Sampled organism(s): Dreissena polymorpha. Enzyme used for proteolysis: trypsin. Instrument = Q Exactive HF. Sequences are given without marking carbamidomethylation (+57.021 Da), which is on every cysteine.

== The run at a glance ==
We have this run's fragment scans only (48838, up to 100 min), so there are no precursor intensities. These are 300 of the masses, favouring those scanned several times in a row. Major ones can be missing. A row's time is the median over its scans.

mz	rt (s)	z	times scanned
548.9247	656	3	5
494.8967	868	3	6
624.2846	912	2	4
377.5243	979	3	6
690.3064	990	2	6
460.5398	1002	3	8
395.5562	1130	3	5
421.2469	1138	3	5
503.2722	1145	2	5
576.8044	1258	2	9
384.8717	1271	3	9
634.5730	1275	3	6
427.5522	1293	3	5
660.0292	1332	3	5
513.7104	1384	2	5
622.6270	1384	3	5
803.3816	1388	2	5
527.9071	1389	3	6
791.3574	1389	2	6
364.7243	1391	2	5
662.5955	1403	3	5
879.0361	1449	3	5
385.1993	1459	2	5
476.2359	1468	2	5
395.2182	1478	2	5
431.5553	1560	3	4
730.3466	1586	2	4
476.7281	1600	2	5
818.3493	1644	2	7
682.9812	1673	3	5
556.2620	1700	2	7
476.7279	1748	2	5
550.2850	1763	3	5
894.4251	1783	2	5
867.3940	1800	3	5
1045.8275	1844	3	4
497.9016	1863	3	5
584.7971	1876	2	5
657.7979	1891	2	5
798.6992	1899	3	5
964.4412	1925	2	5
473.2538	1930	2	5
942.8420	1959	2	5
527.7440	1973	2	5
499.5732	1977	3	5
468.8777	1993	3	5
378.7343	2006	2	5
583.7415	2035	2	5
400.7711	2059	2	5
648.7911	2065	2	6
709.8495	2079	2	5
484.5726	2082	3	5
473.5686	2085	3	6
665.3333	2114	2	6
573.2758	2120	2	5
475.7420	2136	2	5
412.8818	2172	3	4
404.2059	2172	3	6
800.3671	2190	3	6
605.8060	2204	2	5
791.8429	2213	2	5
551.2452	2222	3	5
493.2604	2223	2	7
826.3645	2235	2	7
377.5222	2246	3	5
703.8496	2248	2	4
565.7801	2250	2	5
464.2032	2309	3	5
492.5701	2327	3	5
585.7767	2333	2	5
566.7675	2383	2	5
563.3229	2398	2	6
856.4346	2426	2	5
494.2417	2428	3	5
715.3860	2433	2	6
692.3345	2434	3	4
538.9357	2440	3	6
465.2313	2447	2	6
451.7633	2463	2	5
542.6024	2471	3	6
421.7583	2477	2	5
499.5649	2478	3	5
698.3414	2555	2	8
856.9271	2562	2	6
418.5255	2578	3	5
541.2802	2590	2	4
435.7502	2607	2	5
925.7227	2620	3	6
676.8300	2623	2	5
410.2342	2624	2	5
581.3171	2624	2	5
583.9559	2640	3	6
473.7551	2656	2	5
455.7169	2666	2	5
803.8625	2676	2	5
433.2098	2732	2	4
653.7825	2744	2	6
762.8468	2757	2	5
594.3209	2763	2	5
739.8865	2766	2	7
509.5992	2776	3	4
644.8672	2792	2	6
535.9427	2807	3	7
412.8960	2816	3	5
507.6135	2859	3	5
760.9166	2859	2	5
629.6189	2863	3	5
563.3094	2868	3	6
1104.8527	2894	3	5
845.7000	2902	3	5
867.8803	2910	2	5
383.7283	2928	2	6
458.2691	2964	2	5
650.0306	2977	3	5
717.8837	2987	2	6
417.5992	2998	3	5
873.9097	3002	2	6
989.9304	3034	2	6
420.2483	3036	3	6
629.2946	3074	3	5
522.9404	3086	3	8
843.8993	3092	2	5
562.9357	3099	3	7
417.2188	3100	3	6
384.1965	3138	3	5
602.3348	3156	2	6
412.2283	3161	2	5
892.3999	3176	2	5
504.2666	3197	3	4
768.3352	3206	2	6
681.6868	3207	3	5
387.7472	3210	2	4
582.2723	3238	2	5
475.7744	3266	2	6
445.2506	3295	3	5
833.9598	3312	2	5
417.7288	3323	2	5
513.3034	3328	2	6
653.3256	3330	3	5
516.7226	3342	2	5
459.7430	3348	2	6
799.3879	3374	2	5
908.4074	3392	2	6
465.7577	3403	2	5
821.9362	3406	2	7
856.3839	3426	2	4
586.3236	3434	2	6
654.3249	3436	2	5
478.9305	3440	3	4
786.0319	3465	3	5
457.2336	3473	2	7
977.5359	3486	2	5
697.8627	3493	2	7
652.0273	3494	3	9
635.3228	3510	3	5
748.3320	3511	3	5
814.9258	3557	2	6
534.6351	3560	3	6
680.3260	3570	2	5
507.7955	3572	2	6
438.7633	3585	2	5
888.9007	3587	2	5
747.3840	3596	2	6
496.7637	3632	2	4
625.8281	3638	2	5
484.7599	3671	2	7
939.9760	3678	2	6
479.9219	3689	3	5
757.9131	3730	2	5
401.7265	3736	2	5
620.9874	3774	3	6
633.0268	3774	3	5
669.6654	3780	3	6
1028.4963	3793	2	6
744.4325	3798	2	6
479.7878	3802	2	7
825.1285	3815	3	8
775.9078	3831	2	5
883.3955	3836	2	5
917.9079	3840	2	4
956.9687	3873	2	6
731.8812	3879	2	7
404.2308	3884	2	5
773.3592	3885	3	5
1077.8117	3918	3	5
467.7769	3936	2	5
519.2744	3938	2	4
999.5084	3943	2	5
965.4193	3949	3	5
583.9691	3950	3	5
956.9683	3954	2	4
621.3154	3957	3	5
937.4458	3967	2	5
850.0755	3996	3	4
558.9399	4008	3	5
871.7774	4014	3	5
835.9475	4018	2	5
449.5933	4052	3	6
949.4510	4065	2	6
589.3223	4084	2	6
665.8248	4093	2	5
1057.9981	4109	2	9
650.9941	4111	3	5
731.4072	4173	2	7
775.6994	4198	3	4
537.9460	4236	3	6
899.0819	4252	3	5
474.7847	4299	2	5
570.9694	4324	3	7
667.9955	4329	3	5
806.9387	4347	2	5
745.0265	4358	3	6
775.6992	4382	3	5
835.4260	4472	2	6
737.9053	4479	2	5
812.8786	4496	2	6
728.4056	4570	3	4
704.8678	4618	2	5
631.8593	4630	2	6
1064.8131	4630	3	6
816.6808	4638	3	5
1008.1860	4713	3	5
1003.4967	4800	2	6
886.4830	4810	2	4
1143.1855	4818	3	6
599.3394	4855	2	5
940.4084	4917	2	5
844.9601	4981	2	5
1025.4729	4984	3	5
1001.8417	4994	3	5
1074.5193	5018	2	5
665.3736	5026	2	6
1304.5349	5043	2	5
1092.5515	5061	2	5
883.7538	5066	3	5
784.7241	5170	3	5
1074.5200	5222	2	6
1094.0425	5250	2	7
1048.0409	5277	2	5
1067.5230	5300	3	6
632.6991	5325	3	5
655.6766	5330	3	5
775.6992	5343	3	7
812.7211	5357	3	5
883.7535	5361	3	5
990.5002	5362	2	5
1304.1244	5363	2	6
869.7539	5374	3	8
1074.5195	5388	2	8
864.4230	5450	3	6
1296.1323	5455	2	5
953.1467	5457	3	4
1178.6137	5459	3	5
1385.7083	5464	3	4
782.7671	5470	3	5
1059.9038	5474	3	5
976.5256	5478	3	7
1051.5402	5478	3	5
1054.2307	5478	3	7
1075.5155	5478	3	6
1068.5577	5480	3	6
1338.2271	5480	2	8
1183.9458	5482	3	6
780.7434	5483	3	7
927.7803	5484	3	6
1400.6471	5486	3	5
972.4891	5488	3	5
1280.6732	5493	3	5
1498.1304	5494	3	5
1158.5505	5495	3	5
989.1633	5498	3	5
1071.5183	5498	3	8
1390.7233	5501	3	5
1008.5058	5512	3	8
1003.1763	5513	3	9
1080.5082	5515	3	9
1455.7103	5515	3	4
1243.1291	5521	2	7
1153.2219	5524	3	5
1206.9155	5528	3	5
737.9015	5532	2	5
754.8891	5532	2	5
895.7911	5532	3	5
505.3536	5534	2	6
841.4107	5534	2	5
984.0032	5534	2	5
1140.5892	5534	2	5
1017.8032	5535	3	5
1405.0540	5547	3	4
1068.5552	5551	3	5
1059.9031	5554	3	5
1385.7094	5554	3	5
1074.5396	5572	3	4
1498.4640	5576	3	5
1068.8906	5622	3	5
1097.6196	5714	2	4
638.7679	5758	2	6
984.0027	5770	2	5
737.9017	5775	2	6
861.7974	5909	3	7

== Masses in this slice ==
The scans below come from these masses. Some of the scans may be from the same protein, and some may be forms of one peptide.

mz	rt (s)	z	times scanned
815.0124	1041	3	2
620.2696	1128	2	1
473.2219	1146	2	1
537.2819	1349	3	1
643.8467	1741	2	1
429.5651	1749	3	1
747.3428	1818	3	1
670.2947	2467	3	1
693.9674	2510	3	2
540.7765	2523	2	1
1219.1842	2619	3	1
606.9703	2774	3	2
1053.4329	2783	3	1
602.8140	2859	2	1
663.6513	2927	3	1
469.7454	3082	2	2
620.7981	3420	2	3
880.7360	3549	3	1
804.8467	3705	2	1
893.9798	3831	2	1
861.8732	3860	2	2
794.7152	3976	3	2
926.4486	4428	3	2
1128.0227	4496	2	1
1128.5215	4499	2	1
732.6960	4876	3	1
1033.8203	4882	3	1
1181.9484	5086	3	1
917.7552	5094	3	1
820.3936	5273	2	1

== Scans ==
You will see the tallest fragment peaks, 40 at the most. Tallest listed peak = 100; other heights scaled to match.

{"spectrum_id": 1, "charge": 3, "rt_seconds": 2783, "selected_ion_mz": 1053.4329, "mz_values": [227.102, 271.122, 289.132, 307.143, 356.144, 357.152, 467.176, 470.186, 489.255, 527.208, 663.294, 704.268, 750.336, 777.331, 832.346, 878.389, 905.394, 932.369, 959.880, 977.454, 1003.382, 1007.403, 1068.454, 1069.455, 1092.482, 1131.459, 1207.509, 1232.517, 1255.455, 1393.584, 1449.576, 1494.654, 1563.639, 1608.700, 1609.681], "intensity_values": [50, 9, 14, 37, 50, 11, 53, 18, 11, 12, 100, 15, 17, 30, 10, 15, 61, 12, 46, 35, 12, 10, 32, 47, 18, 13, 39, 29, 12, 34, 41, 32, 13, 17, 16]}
Best candidate: KCEGNDGGGGAQECKN[+0.9840]TWDDVQCTGWAR as its M+1 isotope (0.70) or KCEGNDGGGGAQECKNTWDDVQCTGWAR as its M+2 isotope (0.10) or KCEGNDGGGGAQ[+0.9840]ECKNTWDDVQCTGWAR as its M+1 isotope (0.05)
Deamidation and a 13C precursor both add about 1 Da.
Source protein: Metalloendopeptidase (DPMN_132826, A0A9D4FVU7)
Fragment matches, assuming the first: 271.122 b2-H2O+, 289.132 b2+, 489.255 y4+, 704.268 b6+, 750.336 y6+, 878.389 y7+, 932.369 b10+, 977.454 y8+, 1003.382 b11+, 1069.455 y17-NH3++, 1092.482 y9+, 1131.459 b12+, 1207.509 y10+, 1393.584 y11+, 1494.654 y12+, 1609.681 y13+

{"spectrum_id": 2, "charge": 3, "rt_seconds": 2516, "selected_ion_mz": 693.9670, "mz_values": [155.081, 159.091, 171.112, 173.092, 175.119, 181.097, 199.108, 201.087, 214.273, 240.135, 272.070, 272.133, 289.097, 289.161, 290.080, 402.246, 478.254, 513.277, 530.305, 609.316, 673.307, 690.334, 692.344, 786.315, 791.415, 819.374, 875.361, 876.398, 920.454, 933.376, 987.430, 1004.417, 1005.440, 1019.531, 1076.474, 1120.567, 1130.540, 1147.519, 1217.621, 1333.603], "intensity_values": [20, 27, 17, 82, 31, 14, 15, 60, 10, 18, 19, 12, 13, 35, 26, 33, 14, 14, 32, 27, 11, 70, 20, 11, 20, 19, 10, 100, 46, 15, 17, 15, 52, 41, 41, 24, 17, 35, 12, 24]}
Best candidate: AEECEKWAAEGECQINR (0.99)
Source protein: Metalloendopeptidase (DPMN_132826, A0A9D4FVU7)
Fragment matches: 159.091 immonium W, 173.092 a2+, 175.119 y1+, 201.087 b2+, 272.070 int EC-H2O, 272.133 y2-NH3+, 289.097 int CQ, 289.161 y2+, 290.080 int EC, 402.246 y3+, 513.277 y4-NH3+, 530.305 y4+, 673.307 y5-NH3+, 690.334 y5+, 819.374 y6+, 876.398 y7+, 933.376 b7+, 987.430 y8-H2O+, 1004.417 b8+, 1005.440 y8+, 1076.474 y9+, 1147.519 y10+, 1333.603 y11+
Likely interfering peptide: GNPTVEVDVTTEK, 2+, precursor 694.85. Ions: 478.254 y4+, 692.344 y6+, 791.415 y7+, 920.454 y8+, 1019.531 y9+, 1120.567 y10+, 1217.621 y11+

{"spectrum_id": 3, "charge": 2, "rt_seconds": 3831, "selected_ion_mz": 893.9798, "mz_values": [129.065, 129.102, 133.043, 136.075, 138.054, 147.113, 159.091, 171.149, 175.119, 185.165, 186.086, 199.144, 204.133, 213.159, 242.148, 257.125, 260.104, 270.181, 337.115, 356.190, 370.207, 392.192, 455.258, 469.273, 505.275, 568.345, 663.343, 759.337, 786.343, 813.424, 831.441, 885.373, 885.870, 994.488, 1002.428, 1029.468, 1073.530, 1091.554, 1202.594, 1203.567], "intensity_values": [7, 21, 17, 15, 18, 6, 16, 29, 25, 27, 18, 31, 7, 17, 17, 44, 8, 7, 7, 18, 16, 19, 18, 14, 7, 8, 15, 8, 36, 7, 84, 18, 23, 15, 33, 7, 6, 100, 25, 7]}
Best candidate: VVAGQLQPYPAGTLGMGK (0.99)
Source protein: Uncharacterized protein (DPMN_003928, A0A9D4MQT7)
Fragment matches: 129.065 int AG, 129.102 y1-H2O+, 136.075 immonium Y, 147.113 y1+, 171.149 a2+, 186.086 int GQ, 199.144 b2+, 204.133 y2+, 242.148 int QL, 257.125 int AGQ, 270.181 b3+, 356.190 int VAGQ, 370.207 int QLQ, 392.192 y4+, 455.258 b5+, 505.275 y5+, 568.345 b6+, 663.343 y7+, 813.424 y9-H2O+, 831.441 y9+, 994.488 y10+, 1073.530 y11-H2O+, 1091.554 y11+, 1202.594 y12-NH3+

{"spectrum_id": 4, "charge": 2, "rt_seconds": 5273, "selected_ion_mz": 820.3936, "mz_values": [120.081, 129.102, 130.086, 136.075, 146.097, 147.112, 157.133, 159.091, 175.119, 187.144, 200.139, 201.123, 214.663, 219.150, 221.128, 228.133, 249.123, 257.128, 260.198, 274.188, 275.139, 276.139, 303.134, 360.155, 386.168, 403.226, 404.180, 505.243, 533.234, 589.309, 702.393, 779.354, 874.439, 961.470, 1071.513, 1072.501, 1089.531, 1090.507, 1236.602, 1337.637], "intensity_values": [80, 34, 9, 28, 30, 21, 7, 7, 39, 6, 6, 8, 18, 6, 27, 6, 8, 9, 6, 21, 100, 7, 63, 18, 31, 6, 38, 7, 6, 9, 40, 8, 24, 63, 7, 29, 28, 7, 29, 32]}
Best candidate: unknown

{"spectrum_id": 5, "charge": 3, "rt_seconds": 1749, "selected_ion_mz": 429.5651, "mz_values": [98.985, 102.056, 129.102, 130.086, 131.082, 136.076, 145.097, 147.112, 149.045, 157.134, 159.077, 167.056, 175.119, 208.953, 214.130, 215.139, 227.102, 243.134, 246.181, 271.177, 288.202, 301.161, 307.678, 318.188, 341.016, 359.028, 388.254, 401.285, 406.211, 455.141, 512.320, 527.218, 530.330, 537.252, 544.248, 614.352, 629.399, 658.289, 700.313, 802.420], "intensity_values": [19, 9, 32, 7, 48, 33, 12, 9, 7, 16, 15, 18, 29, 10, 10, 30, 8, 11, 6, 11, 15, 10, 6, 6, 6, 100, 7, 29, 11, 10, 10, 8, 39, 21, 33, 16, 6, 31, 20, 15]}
Best candidate: RGSQDNVEIIR (0.99)
Source protein: Chitin-binding type-2 domain-containing protein (DPMN_086255, A0A9D4BL03)
Fragment matches: 102.056 immonium E, 175.119 y1+, 214.130 b2+, 271.177 y2-NH3+, 288.202 y2+, 301.161 b3+, 401.285 y3+, 512.320 y4-H2O+, 527.218 b5-NH3+, 530.330 y4+, 544.248 b5+, 629.399 y5+, 658.289 b6+

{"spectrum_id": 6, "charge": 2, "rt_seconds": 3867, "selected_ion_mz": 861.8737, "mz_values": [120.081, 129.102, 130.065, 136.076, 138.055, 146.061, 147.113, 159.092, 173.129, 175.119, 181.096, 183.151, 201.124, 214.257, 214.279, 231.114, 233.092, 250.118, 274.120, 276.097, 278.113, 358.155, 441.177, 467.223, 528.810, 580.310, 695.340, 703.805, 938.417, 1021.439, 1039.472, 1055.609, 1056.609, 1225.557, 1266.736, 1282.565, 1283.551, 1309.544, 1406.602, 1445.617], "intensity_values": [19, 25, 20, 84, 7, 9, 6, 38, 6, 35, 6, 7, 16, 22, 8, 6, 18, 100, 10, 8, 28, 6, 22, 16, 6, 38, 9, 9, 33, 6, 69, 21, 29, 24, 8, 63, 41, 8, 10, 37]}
Best candidate: no confident match

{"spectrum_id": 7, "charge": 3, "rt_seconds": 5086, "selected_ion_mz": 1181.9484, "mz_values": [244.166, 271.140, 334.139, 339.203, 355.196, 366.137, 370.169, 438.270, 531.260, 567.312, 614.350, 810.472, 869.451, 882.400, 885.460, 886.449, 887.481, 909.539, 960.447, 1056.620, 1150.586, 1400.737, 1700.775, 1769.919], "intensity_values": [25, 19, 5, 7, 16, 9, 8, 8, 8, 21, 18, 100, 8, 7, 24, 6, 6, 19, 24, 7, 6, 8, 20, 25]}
Best candidate: NGVVLTAYSPLGAPGTFGAPGSQSEQFVPVLQEPK as its M+1 isotope (0.90)
Source protein: NADP-dependent oxidoreductase domain-containing protein (DPMN_014309, A0A9D4S3C2)
Fragment matches: 244.166 y2+, 271.140 b3+, 339.203 int PLGA, 355.196 y3-H2O+, 438.270 int PVLQ, 531.260 int PGTFGA, 567.312 b6-NH3+, 614.350 y5+, 810.472 y7+, 885.460 y16++, 909.539 y8+, 1056.620 y9+, 1150.586 y22++, 1400.737 y12+, 1769.919 y16+

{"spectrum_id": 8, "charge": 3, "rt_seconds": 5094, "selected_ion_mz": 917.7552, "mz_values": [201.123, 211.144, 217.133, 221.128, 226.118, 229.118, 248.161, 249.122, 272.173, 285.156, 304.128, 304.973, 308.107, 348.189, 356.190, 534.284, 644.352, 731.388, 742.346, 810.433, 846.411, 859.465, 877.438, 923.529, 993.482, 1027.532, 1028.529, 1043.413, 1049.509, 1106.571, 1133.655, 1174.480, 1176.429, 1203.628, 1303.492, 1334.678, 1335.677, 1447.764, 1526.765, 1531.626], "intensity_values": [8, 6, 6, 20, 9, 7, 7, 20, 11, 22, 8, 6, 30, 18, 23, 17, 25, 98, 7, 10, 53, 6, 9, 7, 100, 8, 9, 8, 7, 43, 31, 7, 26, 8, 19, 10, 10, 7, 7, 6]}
Best candidate: VANAPDNSCNMEIDILFDSPQMIR as its M+1 isotope (0.90)
Source protein: Chitin-binding type-2 domain-containing protein (DPMN_086255, A0A9D4BL03)
Fragment matches: 201.123 int ID-CO, 226.118 int PQ, 229.118 int ID, 285.156 b3+, 356.190 b4+, 644.352 y5+, 731.388 y6+, 846.411 y7+, 993.482 y8+, 1043.413 b10+, 1106.571 y9+, 1174.480 b11+, 1303.492 b12+, 1334.678 y11+, 1335.677 y11+ 13C, 1447.764 y12+, 1531.626 b14+

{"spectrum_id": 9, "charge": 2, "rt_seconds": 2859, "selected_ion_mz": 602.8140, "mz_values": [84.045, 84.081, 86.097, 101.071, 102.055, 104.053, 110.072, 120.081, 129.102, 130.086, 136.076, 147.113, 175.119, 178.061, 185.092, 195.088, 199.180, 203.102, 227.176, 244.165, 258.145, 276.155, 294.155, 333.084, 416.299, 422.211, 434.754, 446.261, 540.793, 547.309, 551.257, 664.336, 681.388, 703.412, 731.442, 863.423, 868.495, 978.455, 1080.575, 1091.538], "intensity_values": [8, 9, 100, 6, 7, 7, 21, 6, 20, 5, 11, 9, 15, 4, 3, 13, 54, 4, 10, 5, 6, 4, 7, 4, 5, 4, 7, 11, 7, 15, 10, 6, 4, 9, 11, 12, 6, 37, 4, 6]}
Best candidate: IIDCGVTGLEK (0.99)
Source protein: Peptidyl-prolyl cis-trans isomerase (DPMN_112725, A0A9D4KH20)
Fragment matches: 84.045 immonium E-H2O, 84.081 immonium K-NH3, 86.097 immonium L/I, 102.055 immonium E, 129.102 y1-H2O+, 130.086 y1-NH3+, 147.113 y1+, 199.180 a2+, 227.176 b2+, 258.145 y2-H2O+, 276.155 y2+, 333.084 int DCG, 446.261 y4+, 547.309 y5+, 863.423 y8+, 978.455 y9+, 1091.538 y10+

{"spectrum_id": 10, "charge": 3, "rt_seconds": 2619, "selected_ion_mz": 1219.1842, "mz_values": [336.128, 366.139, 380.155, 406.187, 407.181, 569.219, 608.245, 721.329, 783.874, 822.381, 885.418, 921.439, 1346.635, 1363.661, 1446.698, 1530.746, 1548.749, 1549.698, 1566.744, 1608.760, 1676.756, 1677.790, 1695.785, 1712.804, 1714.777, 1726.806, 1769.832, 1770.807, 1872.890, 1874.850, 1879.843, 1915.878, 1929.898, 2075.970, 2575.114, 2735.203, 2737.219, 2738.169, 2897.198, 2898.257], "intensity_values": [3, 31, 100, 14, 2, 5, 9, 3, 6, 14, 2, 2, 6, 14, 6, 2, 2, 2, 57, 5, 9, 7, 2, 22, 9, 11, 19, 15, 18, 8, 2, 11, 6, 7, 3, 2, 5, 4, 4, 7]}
Best candidate: no reliable match

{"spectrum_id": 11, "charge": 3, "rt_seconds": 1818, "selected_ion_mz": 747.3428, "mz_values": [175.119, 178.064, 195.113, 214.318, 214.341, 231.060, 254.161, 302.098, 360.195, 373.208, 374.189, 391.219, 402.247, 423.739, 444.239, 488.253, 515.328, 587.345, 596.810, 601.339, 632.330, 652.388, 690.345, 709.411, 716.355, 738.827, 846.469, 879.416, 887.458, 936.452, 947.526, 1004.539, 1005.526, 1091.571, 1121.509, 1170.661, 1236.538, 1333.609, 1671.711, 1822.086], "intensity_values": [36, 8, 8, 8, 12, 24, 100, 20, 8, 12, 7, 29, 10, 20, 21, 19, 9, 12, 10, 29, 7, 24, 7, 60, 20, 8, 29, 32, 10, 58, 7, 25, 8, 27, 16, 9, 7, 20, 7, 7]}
Best candidate: RPHPVCCPDGQGYDIQANR (0.99)
Source protein: Chitin-binding type-2 domain-containing protein (DPMN_086255, A0A9D4BL03)
Fragment matches: 175.119 y1+, 254.161 b2+, 360.195 y3+, 373.208 b3-H2O+, 374.189 b6++, 391.219 b3+, 488.253 y4+, 587.345 b5+, 601.339 y5+, 716.355 y6+, 879.416 y7+, 936.452 y8+, 1236.538 y11+, 1333.609 y12+

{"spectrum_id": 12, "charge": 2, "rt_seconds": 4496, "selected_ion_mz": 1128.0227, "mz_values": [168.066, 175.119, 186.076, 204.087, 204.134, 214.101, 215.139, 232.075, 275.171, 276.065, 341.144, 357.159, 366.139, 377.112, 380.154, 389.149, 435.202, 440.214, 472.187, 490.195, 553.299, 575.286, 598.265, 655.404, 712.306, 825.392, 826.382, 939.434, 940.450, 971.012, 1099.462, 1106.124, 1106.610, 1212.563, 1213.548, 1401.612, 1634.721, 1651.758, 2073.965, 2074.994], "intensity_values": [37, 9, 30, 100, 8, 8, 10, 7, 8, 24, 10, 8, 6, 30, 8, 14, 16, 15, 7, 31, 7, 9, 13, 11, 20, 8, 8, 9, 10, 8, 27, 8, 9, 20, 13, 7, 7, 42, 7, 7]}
Best candidate: ITCDLPENVICNINYCAGK as its M+1 isotope (0.99)
Source protein: Chitin-binding type-2 domain-containing protein (DPMN_086255, A0A9D4BL03)
Fragment matches: 204.134 y2+, 215.139 b2+, 275.171 y3+, 341.144 int PEN, 357.159 b3-H2O+, 377.112 int TCD, 389.149 int CDL, 435.202 y4+, 440.214 int PENV, 472.187 b4-H2O+, 490.195 b4+, 553.299 int PENVI, 598.265 y5+, 712.306 y6+, 825.392 y7+, 826.382 y14++, 939.434 y8+, 1099.462 y9+, 1634.721 y14-NH3+, 1651.758 y14+

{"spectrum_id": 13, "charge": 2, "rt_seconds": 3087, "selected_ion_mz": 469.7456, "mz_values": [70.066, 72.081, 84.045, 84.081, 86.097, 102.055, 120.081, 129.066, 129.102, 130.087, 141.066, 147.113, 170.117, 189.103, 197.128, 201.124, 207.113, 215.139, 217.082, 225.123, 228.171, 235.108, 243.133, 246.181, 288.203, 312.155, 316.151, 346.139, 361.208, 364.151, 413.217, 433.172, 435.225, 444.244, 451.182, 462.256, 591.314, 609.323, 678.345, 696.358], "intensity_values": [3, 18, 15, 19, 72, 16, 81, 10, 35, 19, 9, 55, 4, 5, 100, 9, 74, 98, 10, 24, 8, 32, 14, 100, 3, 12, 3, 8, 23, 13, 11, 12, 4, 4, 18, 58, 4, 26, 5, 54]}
Best candidate: ELSFTDVK (0.98)
Source protein: Metalloendopeptidase (DPMN_132826, A0A9D4FVU7)
Fragment matches: 72.081 immonium V, 84.045 immonium E-H2O, 84.081 immonium K-NH3, 86.097 immonium L/I, 102.055 a1+, 120.081 immonium F, 129.102 y1-H2O+, 130.087 y1-NH3+, 147.113 y1+, 201.124 int LS, 207.113 int SF-CO, 215.139 a2+, 217.082 int TD, 225.123 b2-H2O+, 228.171 y2-H2O+, 235.108 int SF, 243.133 b2+, 246.181 y2+, 312.155 b3-H2O+, 316.151 int TDV, 346.139 int FTD-H2O, 361.208 y3+, 364.151 int FTD, 444.244 y4-H2O+, 451.182 int SFTD, 462.256 y4+, 591.314 y5-H2O+, 609.323 y5+, 678.345 y6-H2O+, 696.358 y6+

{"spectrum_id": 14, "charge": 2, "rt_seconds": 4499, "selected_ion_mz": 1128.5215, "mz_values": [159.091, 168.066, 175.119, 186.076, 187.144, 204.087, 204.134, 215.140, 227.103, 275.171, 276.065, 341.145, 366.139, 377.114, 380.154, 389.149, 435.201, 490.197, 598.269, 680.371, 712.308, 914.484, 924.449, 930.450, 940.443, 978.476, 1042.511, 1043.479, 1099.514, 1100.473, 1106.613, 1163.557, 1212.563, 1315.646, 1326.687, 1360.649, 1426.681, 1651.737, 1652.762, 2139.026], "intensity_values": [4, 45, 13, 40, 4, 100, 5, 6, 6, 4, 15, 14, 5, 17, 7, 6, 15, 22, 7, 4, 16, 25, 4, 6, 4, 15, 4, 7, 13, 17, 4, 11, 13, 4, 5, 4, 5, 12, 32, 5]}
Best candidate: ITCDLPENVICNINYCAGK as its M+2 isotope (0.90) or ITCDLPEN[+0.9840]VICNINYCAGK as its M+1 isotope (0.05)
Deamidation and a 13C precursor both add about 1 Da.
Source protein: Chitin-binding type-2 domain-containing protein (DPMN_086255, A0A9D4BL03)
Fragment matches, assuming the first: 187.144 a2+, 204.134 y2+, 215.140 b2+, 275.171 y3+, 435.201 y4+, 490.197 b4+, 598.269 y5+, 712.308 y6+, 940.443 y16++, 1212.563 y10+, 1651.737 y14+

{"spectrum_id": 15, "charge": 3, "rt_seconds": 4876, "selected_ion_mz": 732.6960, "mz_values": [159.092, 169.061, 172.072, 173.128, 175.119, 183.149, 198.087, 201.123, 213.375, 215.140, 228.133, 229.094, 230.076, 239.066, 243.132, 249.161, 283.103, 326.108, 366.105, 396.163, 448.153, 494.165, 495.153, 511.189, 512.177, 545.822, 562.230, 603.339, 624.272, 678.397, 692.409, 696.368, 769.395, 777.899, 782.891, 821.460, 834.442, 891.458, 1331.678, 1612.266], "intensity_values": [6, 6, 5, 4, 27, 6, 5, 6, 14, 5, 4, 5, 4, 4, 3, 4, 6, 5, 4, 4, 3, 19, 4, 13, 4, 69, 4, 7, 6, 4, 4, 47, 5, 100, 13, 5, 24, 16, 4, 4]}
Best candidate: EGGGNNIYGEDIREFLSGIR (0.90)
Source protein: Glutathione synthetase (DPMN_140451, A0A9D4JHE7)
Fragment matches: 169.061 b2-H2O+, 172.072 int GN, 173.128 int LS-CO, 175.119 y1+, 201.123 int LS, 228.133 int NI, 229.094 int NN, 283.103 b4-H2O+, 511.189 b6-H2O+, 512.177 b6-NH3+, 545.822 y9++, 603.339 y10++, 624.272 b7-H2O+, 692.409 y6+, 696.368 y12++, 777.899 y13++, 834.442 y14++, 891.458 y15++

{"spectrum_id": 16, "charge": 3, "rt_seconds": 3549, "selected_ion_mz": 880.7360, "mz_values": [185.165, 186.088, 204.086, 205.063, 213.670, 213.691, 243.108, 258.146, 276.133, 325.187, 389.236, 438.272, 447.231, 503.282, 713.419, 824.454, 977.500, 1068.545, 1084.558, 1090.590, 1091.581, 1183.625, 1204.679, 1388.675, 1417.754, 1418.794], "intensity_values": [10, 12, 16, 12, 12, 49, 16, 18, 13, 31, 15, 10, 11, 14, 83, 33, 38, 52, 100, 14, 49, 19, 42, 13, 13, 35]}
Best candidate: FQNGM[+15.9949]GCNSQLGM[+15.9949]VGGEQPLNLEK (0.90)
Source protein: Metalloendopeptidase (DPMN_132826, A0A9D4FVU7)
Fragment matches: 205.063 int GM[+15.9949], 243.108 int QN, 258.146 y2-H2O+, 276.133 b2+, 325.187 int PLN, 389.236 y3+, 438.272 int PLNL, 503.282 y4+, 713.419 y6+, 824.454 y7-NH3+, 1084.558 y10+, 1183.625 y11+

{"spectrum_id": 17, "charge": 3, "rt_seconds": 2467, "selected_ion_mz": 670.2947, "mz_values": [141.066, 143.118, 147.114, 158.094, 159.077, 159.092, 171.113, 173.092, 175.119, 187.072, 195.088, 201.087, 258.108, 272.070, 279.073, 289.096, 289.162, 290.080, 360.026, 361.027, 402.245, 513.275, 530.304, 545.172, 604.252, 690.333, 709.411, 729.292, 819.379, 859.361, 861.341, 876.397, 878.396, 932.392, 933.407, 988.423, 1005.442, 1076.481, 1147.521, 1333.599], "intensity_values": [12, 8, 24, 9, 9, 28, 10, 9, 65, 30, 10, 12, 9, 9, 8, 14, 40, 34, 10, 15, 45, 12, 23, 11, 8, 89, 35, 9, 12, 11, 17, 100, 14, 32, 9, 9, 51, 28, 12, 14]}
Against scan 2, this peptide measures about 71.02 Da lighter. Shared peaks include scan 2's y4+, y5+, y6+, y7+, y8+, y9+, y10+ and y11+.
Best candidate: EECEKWAAEGECQINR (0.85)
Source protein: Metalloendopeptidase (DPMN_132826, A0A9D4FVU7)
Fragment matches: 158.094 y1-NH3+, 159.077 int EG-CO, 159.092 immonium W, 173.092 int AE-CO, 175.119 y1+, 187.072 int EG, 201.087 int AE, 258.108 int AEG, 272.070 int EC-H2O, 289.096 int CQ, 289.162 y2+, 290.080 int EC, 402.245 y3+, 513.275 y4-NH3+, 530.304 y4+, 604.252 int CEKW, 690.333 y5+, 819.379 y6+, 859.361 y7-NH3+, 876.397 y7+, 988.423 y8-NH3+, 1005.442 y8+, 1076.481 y9+, 1147.521 y10+, 1333.599 y11+

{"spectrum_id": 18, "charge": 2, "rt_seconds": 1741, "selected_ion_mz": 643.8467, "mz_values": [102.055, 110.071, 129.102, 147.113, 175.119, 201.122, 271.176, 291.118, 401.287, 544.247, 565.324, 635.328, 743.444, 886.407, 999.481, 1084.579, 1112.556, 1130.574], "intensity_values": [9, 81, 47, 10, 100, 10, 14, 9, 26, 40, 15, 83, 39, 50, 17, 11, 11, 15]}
Same neutral mass as scan 5, in a different charge state and at about the same time. The peaks in common include scan 5's b5+, y1+ and y3+.
Best candidate: RGSQDNVEIIR (0.98)
Source protein: Chitin-binding type-2 domain-containing protein (DPMN_086255, A0A9D4BL03)
Fragment matches: 102.055 immonium E, 175.119 y1+, 271.176 y2-NH3+, 401.287 y3+, 544.247 b5+, 635.328 parent-NH3++, 743.444 y6+, 886.407 b8+, 999.481 b9+, 1084.579 a10+, 1112.556 b10+, 1130.574 y10+

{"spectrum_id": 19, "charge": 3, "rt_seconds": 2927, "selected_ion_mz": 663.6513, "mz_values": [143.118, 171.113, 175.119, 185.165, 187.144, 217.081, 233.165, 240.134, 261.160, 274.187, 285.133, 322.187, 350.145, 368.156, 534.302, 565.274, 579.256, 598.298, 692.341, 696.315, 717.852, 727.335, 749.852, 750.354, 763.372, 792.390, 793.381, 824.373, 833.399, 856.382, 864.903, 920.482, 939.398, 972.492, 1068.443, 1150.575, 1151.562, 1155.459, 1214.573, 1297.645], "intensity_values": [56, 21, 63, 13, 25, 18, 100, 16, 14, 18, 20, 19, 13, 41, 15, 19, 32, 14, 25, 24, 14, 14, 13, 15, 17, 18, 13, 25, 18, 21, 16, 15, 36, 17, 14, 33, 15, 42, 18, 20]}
Best candidate: FITEHFTEKEEYM[+15.9949]IR (0.99)
Source protein: Metalloendopeptidase (DPMN_132826, A0A9D4FVU7)
Fragment matches: 175.119 y1+, 233.165 a2+, 261.160 b2+, 350.145 int TEH-H2O, 368.156 int TEH, 534.302 y4-CH4SO+, 598.298 y4+, 696.315 b11++, 717.852 y11-CH4SO++, 727.335 y5+, 749.852 y11++, 750.354 y11++ 13C, 792.390 y6-CH4SO+, 856.382 y6+, 864.903 y13++, 920.482 y7-CH4SO+, 1150.575 y9-CH4SO+, 1214.573 y9+, 1297.645 y10-CH4SO+
Likely interfering peptide: GISEDQMNEFR, 2+, precursor 663.29. Ions: 171.113 b2+, 322.187 y2+, 565.274 y4+, 824.373 y6+, 939.398 y7+, 1068.443 y8+

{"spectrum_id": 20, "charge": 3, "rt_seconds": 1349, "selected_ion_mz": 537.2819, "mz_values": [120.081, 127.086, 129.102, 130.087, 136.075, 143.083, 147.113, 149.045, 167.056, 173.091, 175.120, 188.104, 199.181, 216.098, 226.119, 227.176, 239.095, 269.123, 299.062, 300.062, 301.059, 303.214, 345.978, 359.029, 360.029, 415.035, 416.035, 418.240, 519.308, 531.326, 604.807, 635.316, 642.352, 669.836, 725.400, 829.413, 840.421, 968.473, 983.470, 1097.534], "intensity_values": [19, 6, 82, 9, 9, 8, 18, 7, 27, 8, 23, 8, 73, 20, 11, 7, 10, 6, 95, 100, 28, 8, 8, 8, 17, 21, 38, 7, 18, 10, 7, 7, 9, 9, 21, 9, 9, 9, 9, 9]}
Best candidate: LINTAEQDGHIDRK (0.99)
Source protein: Thiaminase-2/PQQC domain-containing protein (DPMN_120803, A0A9D4GP05)
Fragment matches: 129.102 y1-H2O+, 130.087 y1-NH3+, 147.113 y1+, 199.181 a2+, 227.176 b2+, 303.214 y2+, 418.240 y3+, 531.326 y4+, 635.316 y11++, 642.352 b6+, 725.400 y6+, 840.421 y7+, 1097.534 y9+

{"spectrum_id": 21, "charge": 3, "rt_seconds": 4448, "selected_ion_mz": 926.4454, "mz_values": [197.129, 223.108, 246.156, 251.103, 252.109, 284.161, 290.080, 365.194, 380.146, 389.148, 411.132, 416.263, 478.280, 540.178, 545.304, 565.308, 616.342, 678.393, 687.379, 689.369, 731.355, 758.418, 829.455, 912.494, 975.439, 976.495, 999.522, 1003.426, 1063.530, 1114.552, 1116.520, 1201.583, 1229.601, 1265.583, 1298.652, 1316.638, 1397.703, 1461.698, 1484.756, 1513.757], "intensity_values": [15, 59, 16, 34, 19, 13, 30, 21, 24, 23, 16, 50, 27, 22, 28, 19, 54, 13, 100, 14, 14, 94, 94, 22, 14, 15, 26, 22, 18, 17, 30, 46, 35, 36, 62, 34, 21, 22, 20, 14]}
Best candidate: unidentified

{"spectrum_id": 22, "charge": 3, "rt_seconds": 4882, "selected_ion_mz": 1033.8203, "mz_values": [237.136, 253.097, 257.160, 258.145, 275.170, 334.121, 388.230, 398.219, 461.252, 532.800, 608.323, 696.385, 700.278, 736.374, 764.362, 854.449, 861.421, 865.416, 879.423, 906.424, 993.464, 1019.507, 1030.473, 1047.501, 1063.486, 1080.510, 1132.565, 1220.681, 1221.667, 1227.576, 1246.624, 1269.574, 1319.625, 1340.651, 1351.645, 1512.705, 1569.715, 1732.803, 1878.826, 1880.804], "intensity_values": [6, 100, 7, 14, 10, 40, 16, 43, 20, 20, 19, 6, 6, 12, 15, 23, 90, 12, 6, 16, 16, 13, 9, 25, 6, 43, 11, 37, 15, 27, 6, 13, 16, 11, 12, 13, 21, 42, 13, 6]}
Best candidate: unassigned
Part of the spectrum fits: WM[+15.9949]YGGDLFSQEQFWQK, 2+, precursor 1033.46. Ions: 275.170 y2+, 334.121 b2+, 461.252 y3+, 608.323 y4+, 736.374 y5+, 865.416 y6+, 1080.510 y8+, 1227.576 y9+, 1512.705 y12+, 1732.803 y14+

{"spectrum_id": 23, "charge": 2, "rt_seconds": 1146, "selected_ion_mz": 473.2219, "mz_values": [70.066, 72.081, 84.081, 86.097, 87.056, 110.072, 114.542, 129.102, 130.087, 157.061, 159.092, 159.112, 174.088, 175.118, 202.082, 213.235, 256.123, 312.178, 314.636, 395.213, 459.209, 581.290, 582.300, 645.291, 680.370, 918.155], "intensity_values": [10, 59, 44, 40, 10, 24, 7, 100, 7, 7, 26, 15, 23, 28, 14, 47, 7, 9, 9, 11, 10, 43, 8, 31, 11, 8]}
Best candidate: NSVWM[+15.9949]HR (0.99)
Source protein: Metalloendopeptidase (DPMN_132826, A0A9D4FVU7)
Fragment matches: 72.081 immonium V, 87.056 a1+, 110.072 immonium H, 159.092 immonium W, 174.088 a2+, 175.118 y1+, 202.082 b2+, 312.178 y2+, 314.636 y4-NH3++, 395.213 y3-CH4SO+, 459.209 y3+, 581.290 y4-CH4SO+, 645.291 y4+

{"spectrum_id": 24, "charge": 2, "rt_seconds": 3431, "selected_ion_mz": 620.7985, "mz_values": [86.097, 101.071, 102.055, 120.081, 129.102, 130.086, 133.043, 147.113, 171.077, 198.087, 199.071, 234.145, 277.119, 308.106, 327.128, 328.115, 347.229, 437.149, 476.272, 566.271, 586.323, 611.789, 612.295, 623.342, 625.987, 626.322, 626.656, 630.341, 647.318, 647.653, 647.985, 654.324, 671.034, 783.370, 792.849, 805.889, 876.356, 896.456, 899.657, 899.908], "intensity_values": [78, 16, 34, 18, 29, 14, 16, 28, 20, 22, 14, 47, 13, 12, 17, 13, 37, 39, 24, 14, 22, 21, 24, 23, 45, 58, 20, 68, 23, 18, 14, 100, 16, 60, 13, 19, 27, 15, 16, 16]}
Best candidate: QSEICFELSK (0.99)
Source protein: Uncharacterized protein (DPMN_101509, A0A9D4R964)
Fragment matches: 86.097 immonium L/I, 101.071 a1+, 102.055 immonium E, 120.081 immonium F, 129.102 y1-H2O+, 130.086 y1-NH3+, 133.043 immonium C(cam), 147.113 y1+, 198.087 b2-H2O+, 199.071 b2-NH3+, 234.145 y2+, 277.119 int FE, 308.106 int CF, 327.128 b3-H2O+, 328.115 b3-NH3+, 347.229 y3+, 437.149 int CFE, 476.272 y4+, 611.789 parent-H2O++, 612.295 parent-H2O++ 13C, 623.342 y5+, 783.370 y6+, 876.356 b7-H2O+, 896.456 y7+

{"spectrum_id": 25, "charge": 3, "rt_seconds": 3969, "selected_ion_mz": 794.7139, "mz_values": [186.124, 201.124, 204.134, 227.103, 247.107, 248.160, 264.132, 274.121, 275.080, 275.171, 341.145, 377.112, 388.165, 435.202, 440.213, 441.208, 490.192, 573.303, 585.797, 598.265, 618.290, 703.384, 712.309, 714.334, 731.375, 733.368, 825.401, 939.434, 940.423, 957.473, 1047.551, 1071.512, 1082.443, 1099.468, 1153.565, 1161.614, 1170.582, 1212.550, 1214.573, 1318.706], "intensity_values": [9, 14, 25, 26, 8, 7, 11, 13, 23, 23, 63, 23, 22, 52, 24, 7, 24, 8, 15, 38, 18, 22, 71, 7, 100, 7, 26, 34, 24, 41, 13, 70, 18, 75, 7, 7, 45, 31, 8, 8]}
Best candidate: KITCDLPENVICNINYCAGK (0.99)
Source protein: Chitin-binding type-2 domain-containing protein (DPMN_086255, A0A9D4BL03)
Fragment matches: 186.124 y2-H2O+, 204.134 y2+, 227.103 int PE, 274.121 int IC, 275.080 int CN, 275.171 y3+, 341.145 int PEN, 377.112 int TCD, 388.165 int ICN, 435.202 y4+, 440.213 int PENV, 585.797 b10++, 598.265 y5+, 618.290 b5+, 703.384 a6+, 712.309 y6+, 731.375 b6+, 939.434 y8+, 957.473 b8+, 1071.512 b9+, 1082.443 y9-NH3+, 1099.468 y9+, 1153.565 b10-NH3+, 1170.582 b10+, 1212.550 y10+

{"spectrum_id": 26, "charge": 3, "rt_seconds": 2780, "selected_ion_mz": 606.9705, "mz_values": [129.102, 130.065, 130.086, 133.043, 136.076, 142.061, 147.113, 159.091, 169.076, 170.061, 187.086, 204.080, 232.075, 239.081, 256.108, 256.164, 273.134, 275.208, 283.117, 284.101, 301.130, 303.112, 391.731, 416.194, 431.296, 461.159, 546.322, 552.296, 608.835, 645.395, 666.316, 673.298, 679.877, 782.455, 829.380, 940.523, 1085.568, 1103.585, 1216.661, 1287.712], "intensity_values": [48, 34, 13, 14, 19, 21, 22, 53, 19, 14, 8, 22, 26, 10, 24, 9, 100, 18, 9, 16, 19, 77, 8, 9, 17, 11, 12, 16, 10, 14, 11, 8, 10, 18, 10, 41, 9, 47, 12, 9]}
Best candidate: NWCAALYGTHVDGVKK (0.98)
Source protein: Uncharacterized protein (DPMN_101509, A0A9D4R964)
Fragment matches: 129.102 y1-H2O+, 130.086 y1-NH3+, 133.043 immonium C(cam), 136.076 immonium Y, 147.113 y1+, 159.091 immonium W, 204.080 int CA-CO, 232.075 int CA, 256.164 int AAL, 273.134 a2+, 275.208 y2+, 283.117 b2-H2O+, 284.101 b2-NH3+, 301.130 b2+, 303.112 int CAA, 391.731 y7++, 416.194 int CAAL, 431.296 y4+, 461.159 b3+, 546.322 y5+, 552.296 y10++, 608.835 y11++, 645.395 y6+, 679.877 y13++, 782.455 y7+, 940.523 y9+, 1085.568 y10-H2O+, 1103.585 y10+, 1216.661 y11+, 1287.712 y12+

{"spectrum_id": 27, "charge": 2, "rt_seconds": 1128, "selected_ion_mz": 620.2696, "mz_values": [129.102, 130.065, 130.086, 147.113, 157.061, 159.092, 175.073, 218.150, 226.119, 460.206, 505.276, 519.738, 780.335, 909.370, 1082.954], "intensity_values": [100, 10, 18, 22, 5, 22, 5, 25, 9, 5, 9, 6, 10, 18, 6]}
Best candidate: SDKECDTWAK (0.99)
Source protein: Metalloendopeptidase (DPMN_132826, A0A9D4FVU7)
Fragment matches: 129.102 y1-H2O+, 130.086 y1-NH3+, 147.113 y1+, 159.092 immonium W, 175.073 a2+, 218.150 y2+, 460.206 b4+, 505.276 y4+, 780.335 y6+, 909.370 y7+

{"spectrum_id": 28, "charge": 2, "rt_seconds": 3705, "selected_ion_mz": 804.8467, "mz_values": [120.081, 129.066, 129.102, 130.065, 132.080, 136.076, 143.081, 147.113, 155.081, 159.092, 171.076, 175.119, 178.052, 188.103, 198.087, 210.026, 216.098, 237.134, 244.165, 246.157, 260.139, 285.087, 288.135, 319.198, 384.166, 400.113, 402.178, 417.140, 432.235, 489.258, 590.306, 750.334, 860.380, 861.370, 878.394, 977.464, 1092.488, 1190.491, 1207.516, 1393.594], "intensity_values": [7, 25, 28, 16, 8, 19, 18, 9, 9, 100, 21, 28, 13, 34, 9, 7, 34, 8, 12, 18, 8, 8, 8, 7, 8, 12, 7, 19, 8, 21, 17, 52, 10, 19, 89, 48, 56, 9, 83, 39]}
Best candidate: NTWDDVQCTGWAR (0.99)
Source protein: Metalloendopeptidase (DPMN_132826, A0A9D4FVU7)
Fragment matches: 159.092 immonium W, 175.119 y1+, 188.103 a2+, 198.087 b2-H2O+, 216.098 b2+, 246.157 y2+, 260.139 int TW-CO, 288.135 int TW, 384.166 b3-H2O+, 402.178 b3+, 417.140 int WDD, 432.235 y3+, 489.258 y4+, 590.306 y5+, 750.334 y6+, 860.380 y7-H2O+, 861.370 y7-NH3+, 878.394 y7+, 977.464 y8+, 1092.488 y9+, 1190.491 y10-NH3+, 1207.516 y10+, 1393.594 y11+

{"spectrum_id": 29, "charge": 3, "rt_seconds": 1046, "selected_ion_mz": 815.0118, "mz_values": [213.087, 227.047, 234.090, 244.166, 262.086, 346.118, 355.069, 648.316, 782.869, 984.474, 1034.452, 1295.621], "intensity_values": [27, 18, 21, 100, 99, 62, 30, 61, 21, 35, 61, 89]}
Best candidate: TCNACANSGPDPDVNCSNKHPK (0.90)
Source protein: Metalloendopeptidase (DPMN_132826, A0A9D4FVU7)
Fragment matches: 213.087 int PD, 234.090 a2+, 244.166 y2+, 262.086 b2+, 346.118 int CNA, 648.316 y11++, 782.869 y14++, 984.474 y8+, 1034.452 y19++, 1295.621 y11+

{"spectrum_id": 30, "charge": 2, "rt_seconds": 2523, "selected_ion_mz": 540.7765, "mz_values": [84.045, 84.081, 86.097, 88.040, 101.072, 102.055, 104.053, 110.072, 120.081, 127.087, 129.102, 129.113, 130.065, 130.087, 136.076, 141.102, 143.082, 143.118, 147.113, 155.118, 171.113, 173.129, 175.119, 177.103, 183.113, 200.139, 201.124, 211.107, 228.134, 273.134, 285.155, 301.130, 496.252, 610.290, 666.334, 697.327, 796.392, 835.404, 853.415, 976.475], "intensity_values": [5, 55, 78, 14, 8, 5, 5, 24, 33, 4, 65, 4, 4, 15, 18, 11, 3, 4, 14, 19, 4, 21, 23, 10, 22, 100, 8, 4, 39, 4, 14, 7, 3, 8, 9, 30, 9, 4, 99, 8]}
Best candidate: NIGVSNFSSR (0.99)
Source protein: NADP-dependent oxidoreductase domain-containing protein (DPMN_014309, A0A9D4S3C2)
Fragment matches: 86.097 immonium L/I, 120.081 immonium F, 129.113 immonium R, 143.118 int IG-CO, 171.113 int IG, 175.119 y1+, 200.139 a2+, 211.107 b2-NH3+, 228.134 b2+, 285.155 b3+, 496.252 y4+, 610.290 y5+, 697.327 y6+, 796.392 y7+, 835.404 y8-H2O+, 853.415 y8+

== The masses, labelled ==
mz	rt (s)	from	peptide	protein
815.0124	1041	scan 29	TCNACANSGPDPDVNCSNKHPK	Metalloendopeptidase (A0A9D4FVU7)
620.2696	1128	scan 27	SDKECDTWAK	Metalloendopeptidase (A0A9D4FVU7)
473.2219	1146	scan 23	NSVWM[+15.9949]HR	Metalloendopeptidase (A0A9D4FVU7)
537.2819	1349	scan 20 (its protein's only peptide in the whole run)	LINTAEQDGHIDRK	Thiaminase-2/PQQC domain-containing protein (A0A9D4GP05) (rests on one peptide)
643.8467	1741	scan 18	RGSQDNVEIIR	Chitin-binding type-2 domain-containing protein (A0A9D4BL03)
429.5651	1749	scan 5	RGSQDNVEIIR	Chitin-binding type-2 domain-containing protein (A0A9D4BL03)
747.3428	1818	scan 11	RPHPVCCPDGQGYDIQANR	Chitin-binding type-2 domain-containing protein (A0A9D4BL03)
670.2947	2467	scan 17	EECEKWAAEGECQINR	Metalloendopeptidase (A0A9D4FVU7)
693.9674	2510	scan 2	AEECEKWAAEGECQINR	Metalloendopeptidase (A0A9D4FVU7)
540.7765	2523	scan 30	NIGVSNFSSR	NADP-dependent oxidoreductase domain-containing protein (A0A9D4S3C2)
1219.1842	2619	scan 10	unassigned	-
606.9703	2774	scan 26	NWCAALYGTHVDGVKK	Uncharacterized protein (A0A9D4R964)
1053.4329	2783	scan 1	KCEGNDGGGGAQECKN[+0.9840]TWDDVQCTGWAR as its M+1 isotope (uncertain)	Metalloendopeptidase (A0A9D4FVU7)
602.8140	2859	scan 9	IIDCGVTGLEK	Peptidyl-prolyl cis-trans isomerase (A0A9D4KH20)
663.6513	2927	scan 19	FITEHFTEKEEYM[+15.9949]IR	Metalloendopeptidase (A0A9D4FVU7)
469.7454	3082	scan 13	ELSFTDVK	Metalloendopeptidase (A0A9D4FVU7)
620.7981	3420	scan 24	QSEICFELSK	Uncharacterized protein (A0A9D4R964)
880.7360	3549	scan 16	FQNGM[+15.9949]GCNSQLGM[+15.9949]VGGEQPLNLEK	Metalloendopeptidase (A0A9D4FVU7)
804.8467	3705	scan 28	NTWDDVQCTGWAR	Metalloendopeptidase (A0A9D4FVU7)
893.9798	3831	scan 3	VVAGQLQPYPAGTLGMGK	Uncharacterized protein (A0A9D4MQT7)
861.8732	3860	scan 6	unassigned	-
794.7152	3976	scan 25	KITCDLPENVICNINYCAGK	Chitin-binding type-2 domain-containing protein (A0A9D4BL03)
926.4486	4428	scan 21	unassigned	-
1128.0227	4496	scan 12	ITCDLPENVICNINYCAGK as its M+1 isotope	Chitin-binding type-2 domain-containing protein (A0A9D4BL03)
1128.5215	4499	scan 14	ITCDLPENVICNINYCAGK as its M+2 isotope	Chitin-binding type-2 domain-containing protein (A0A9D4BL03)
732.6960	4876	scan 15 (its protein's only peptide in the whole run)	EGGGNNIYGEDIREFLSGIR	Glutathione synthetase (A0A9D4JHE7) (rests on one peptide)
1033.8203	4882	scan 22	unassigned	-
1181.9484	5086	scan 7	NGVVLTAYSPLGAPGTFGAPGSQSEQFVPVLQEPK as its M+1 isotope	NADP-dependent oxidoreductase domain-containing protein (A0A9D4S3C2)
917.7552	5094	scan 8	VANAPDNSCNMEIDILFDSPQMIR as its M+1 isotope	Chitin-binding type-2 domain-containing protein (A0A9D4BL03)
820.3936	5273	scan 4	unassigned	-

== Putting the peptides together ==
- Scans 1, 2, 13, 16, 17, 19, 23, 27, 28 and 29: 10 peptides of Metalloendopeptidase (DPMN_132826, A0A9D4FVU7). These scans cover residues 140-154, 181-204, 306-313, 442-480, 548-575, 582-588 and 629-638 of its 758 residues.
- Scans 5, 8, 11, 12, 14, 18 and 25: 5 peptides of Chitin-binding type-2 domain-containing protein (DPMN_086255, A0A9D4BL03). These scans cover residues 97-116, 202-220 and 350-384 of its 606 residues.
- Scans 7 and 30: 2 peptides of NADP-dependent oxidoreductase domain-containing protein (DPMN_014309, A0A9D4S3C2). These scans cover residues 160-169 and 205-239 of its 322 residues.
- Scans 24 and 26: 2 peptides of Uncharacterized protein (DPMN_101509, A0A9D4R964). These scans cover residues 101-110 and 115-130 of its 144 residues.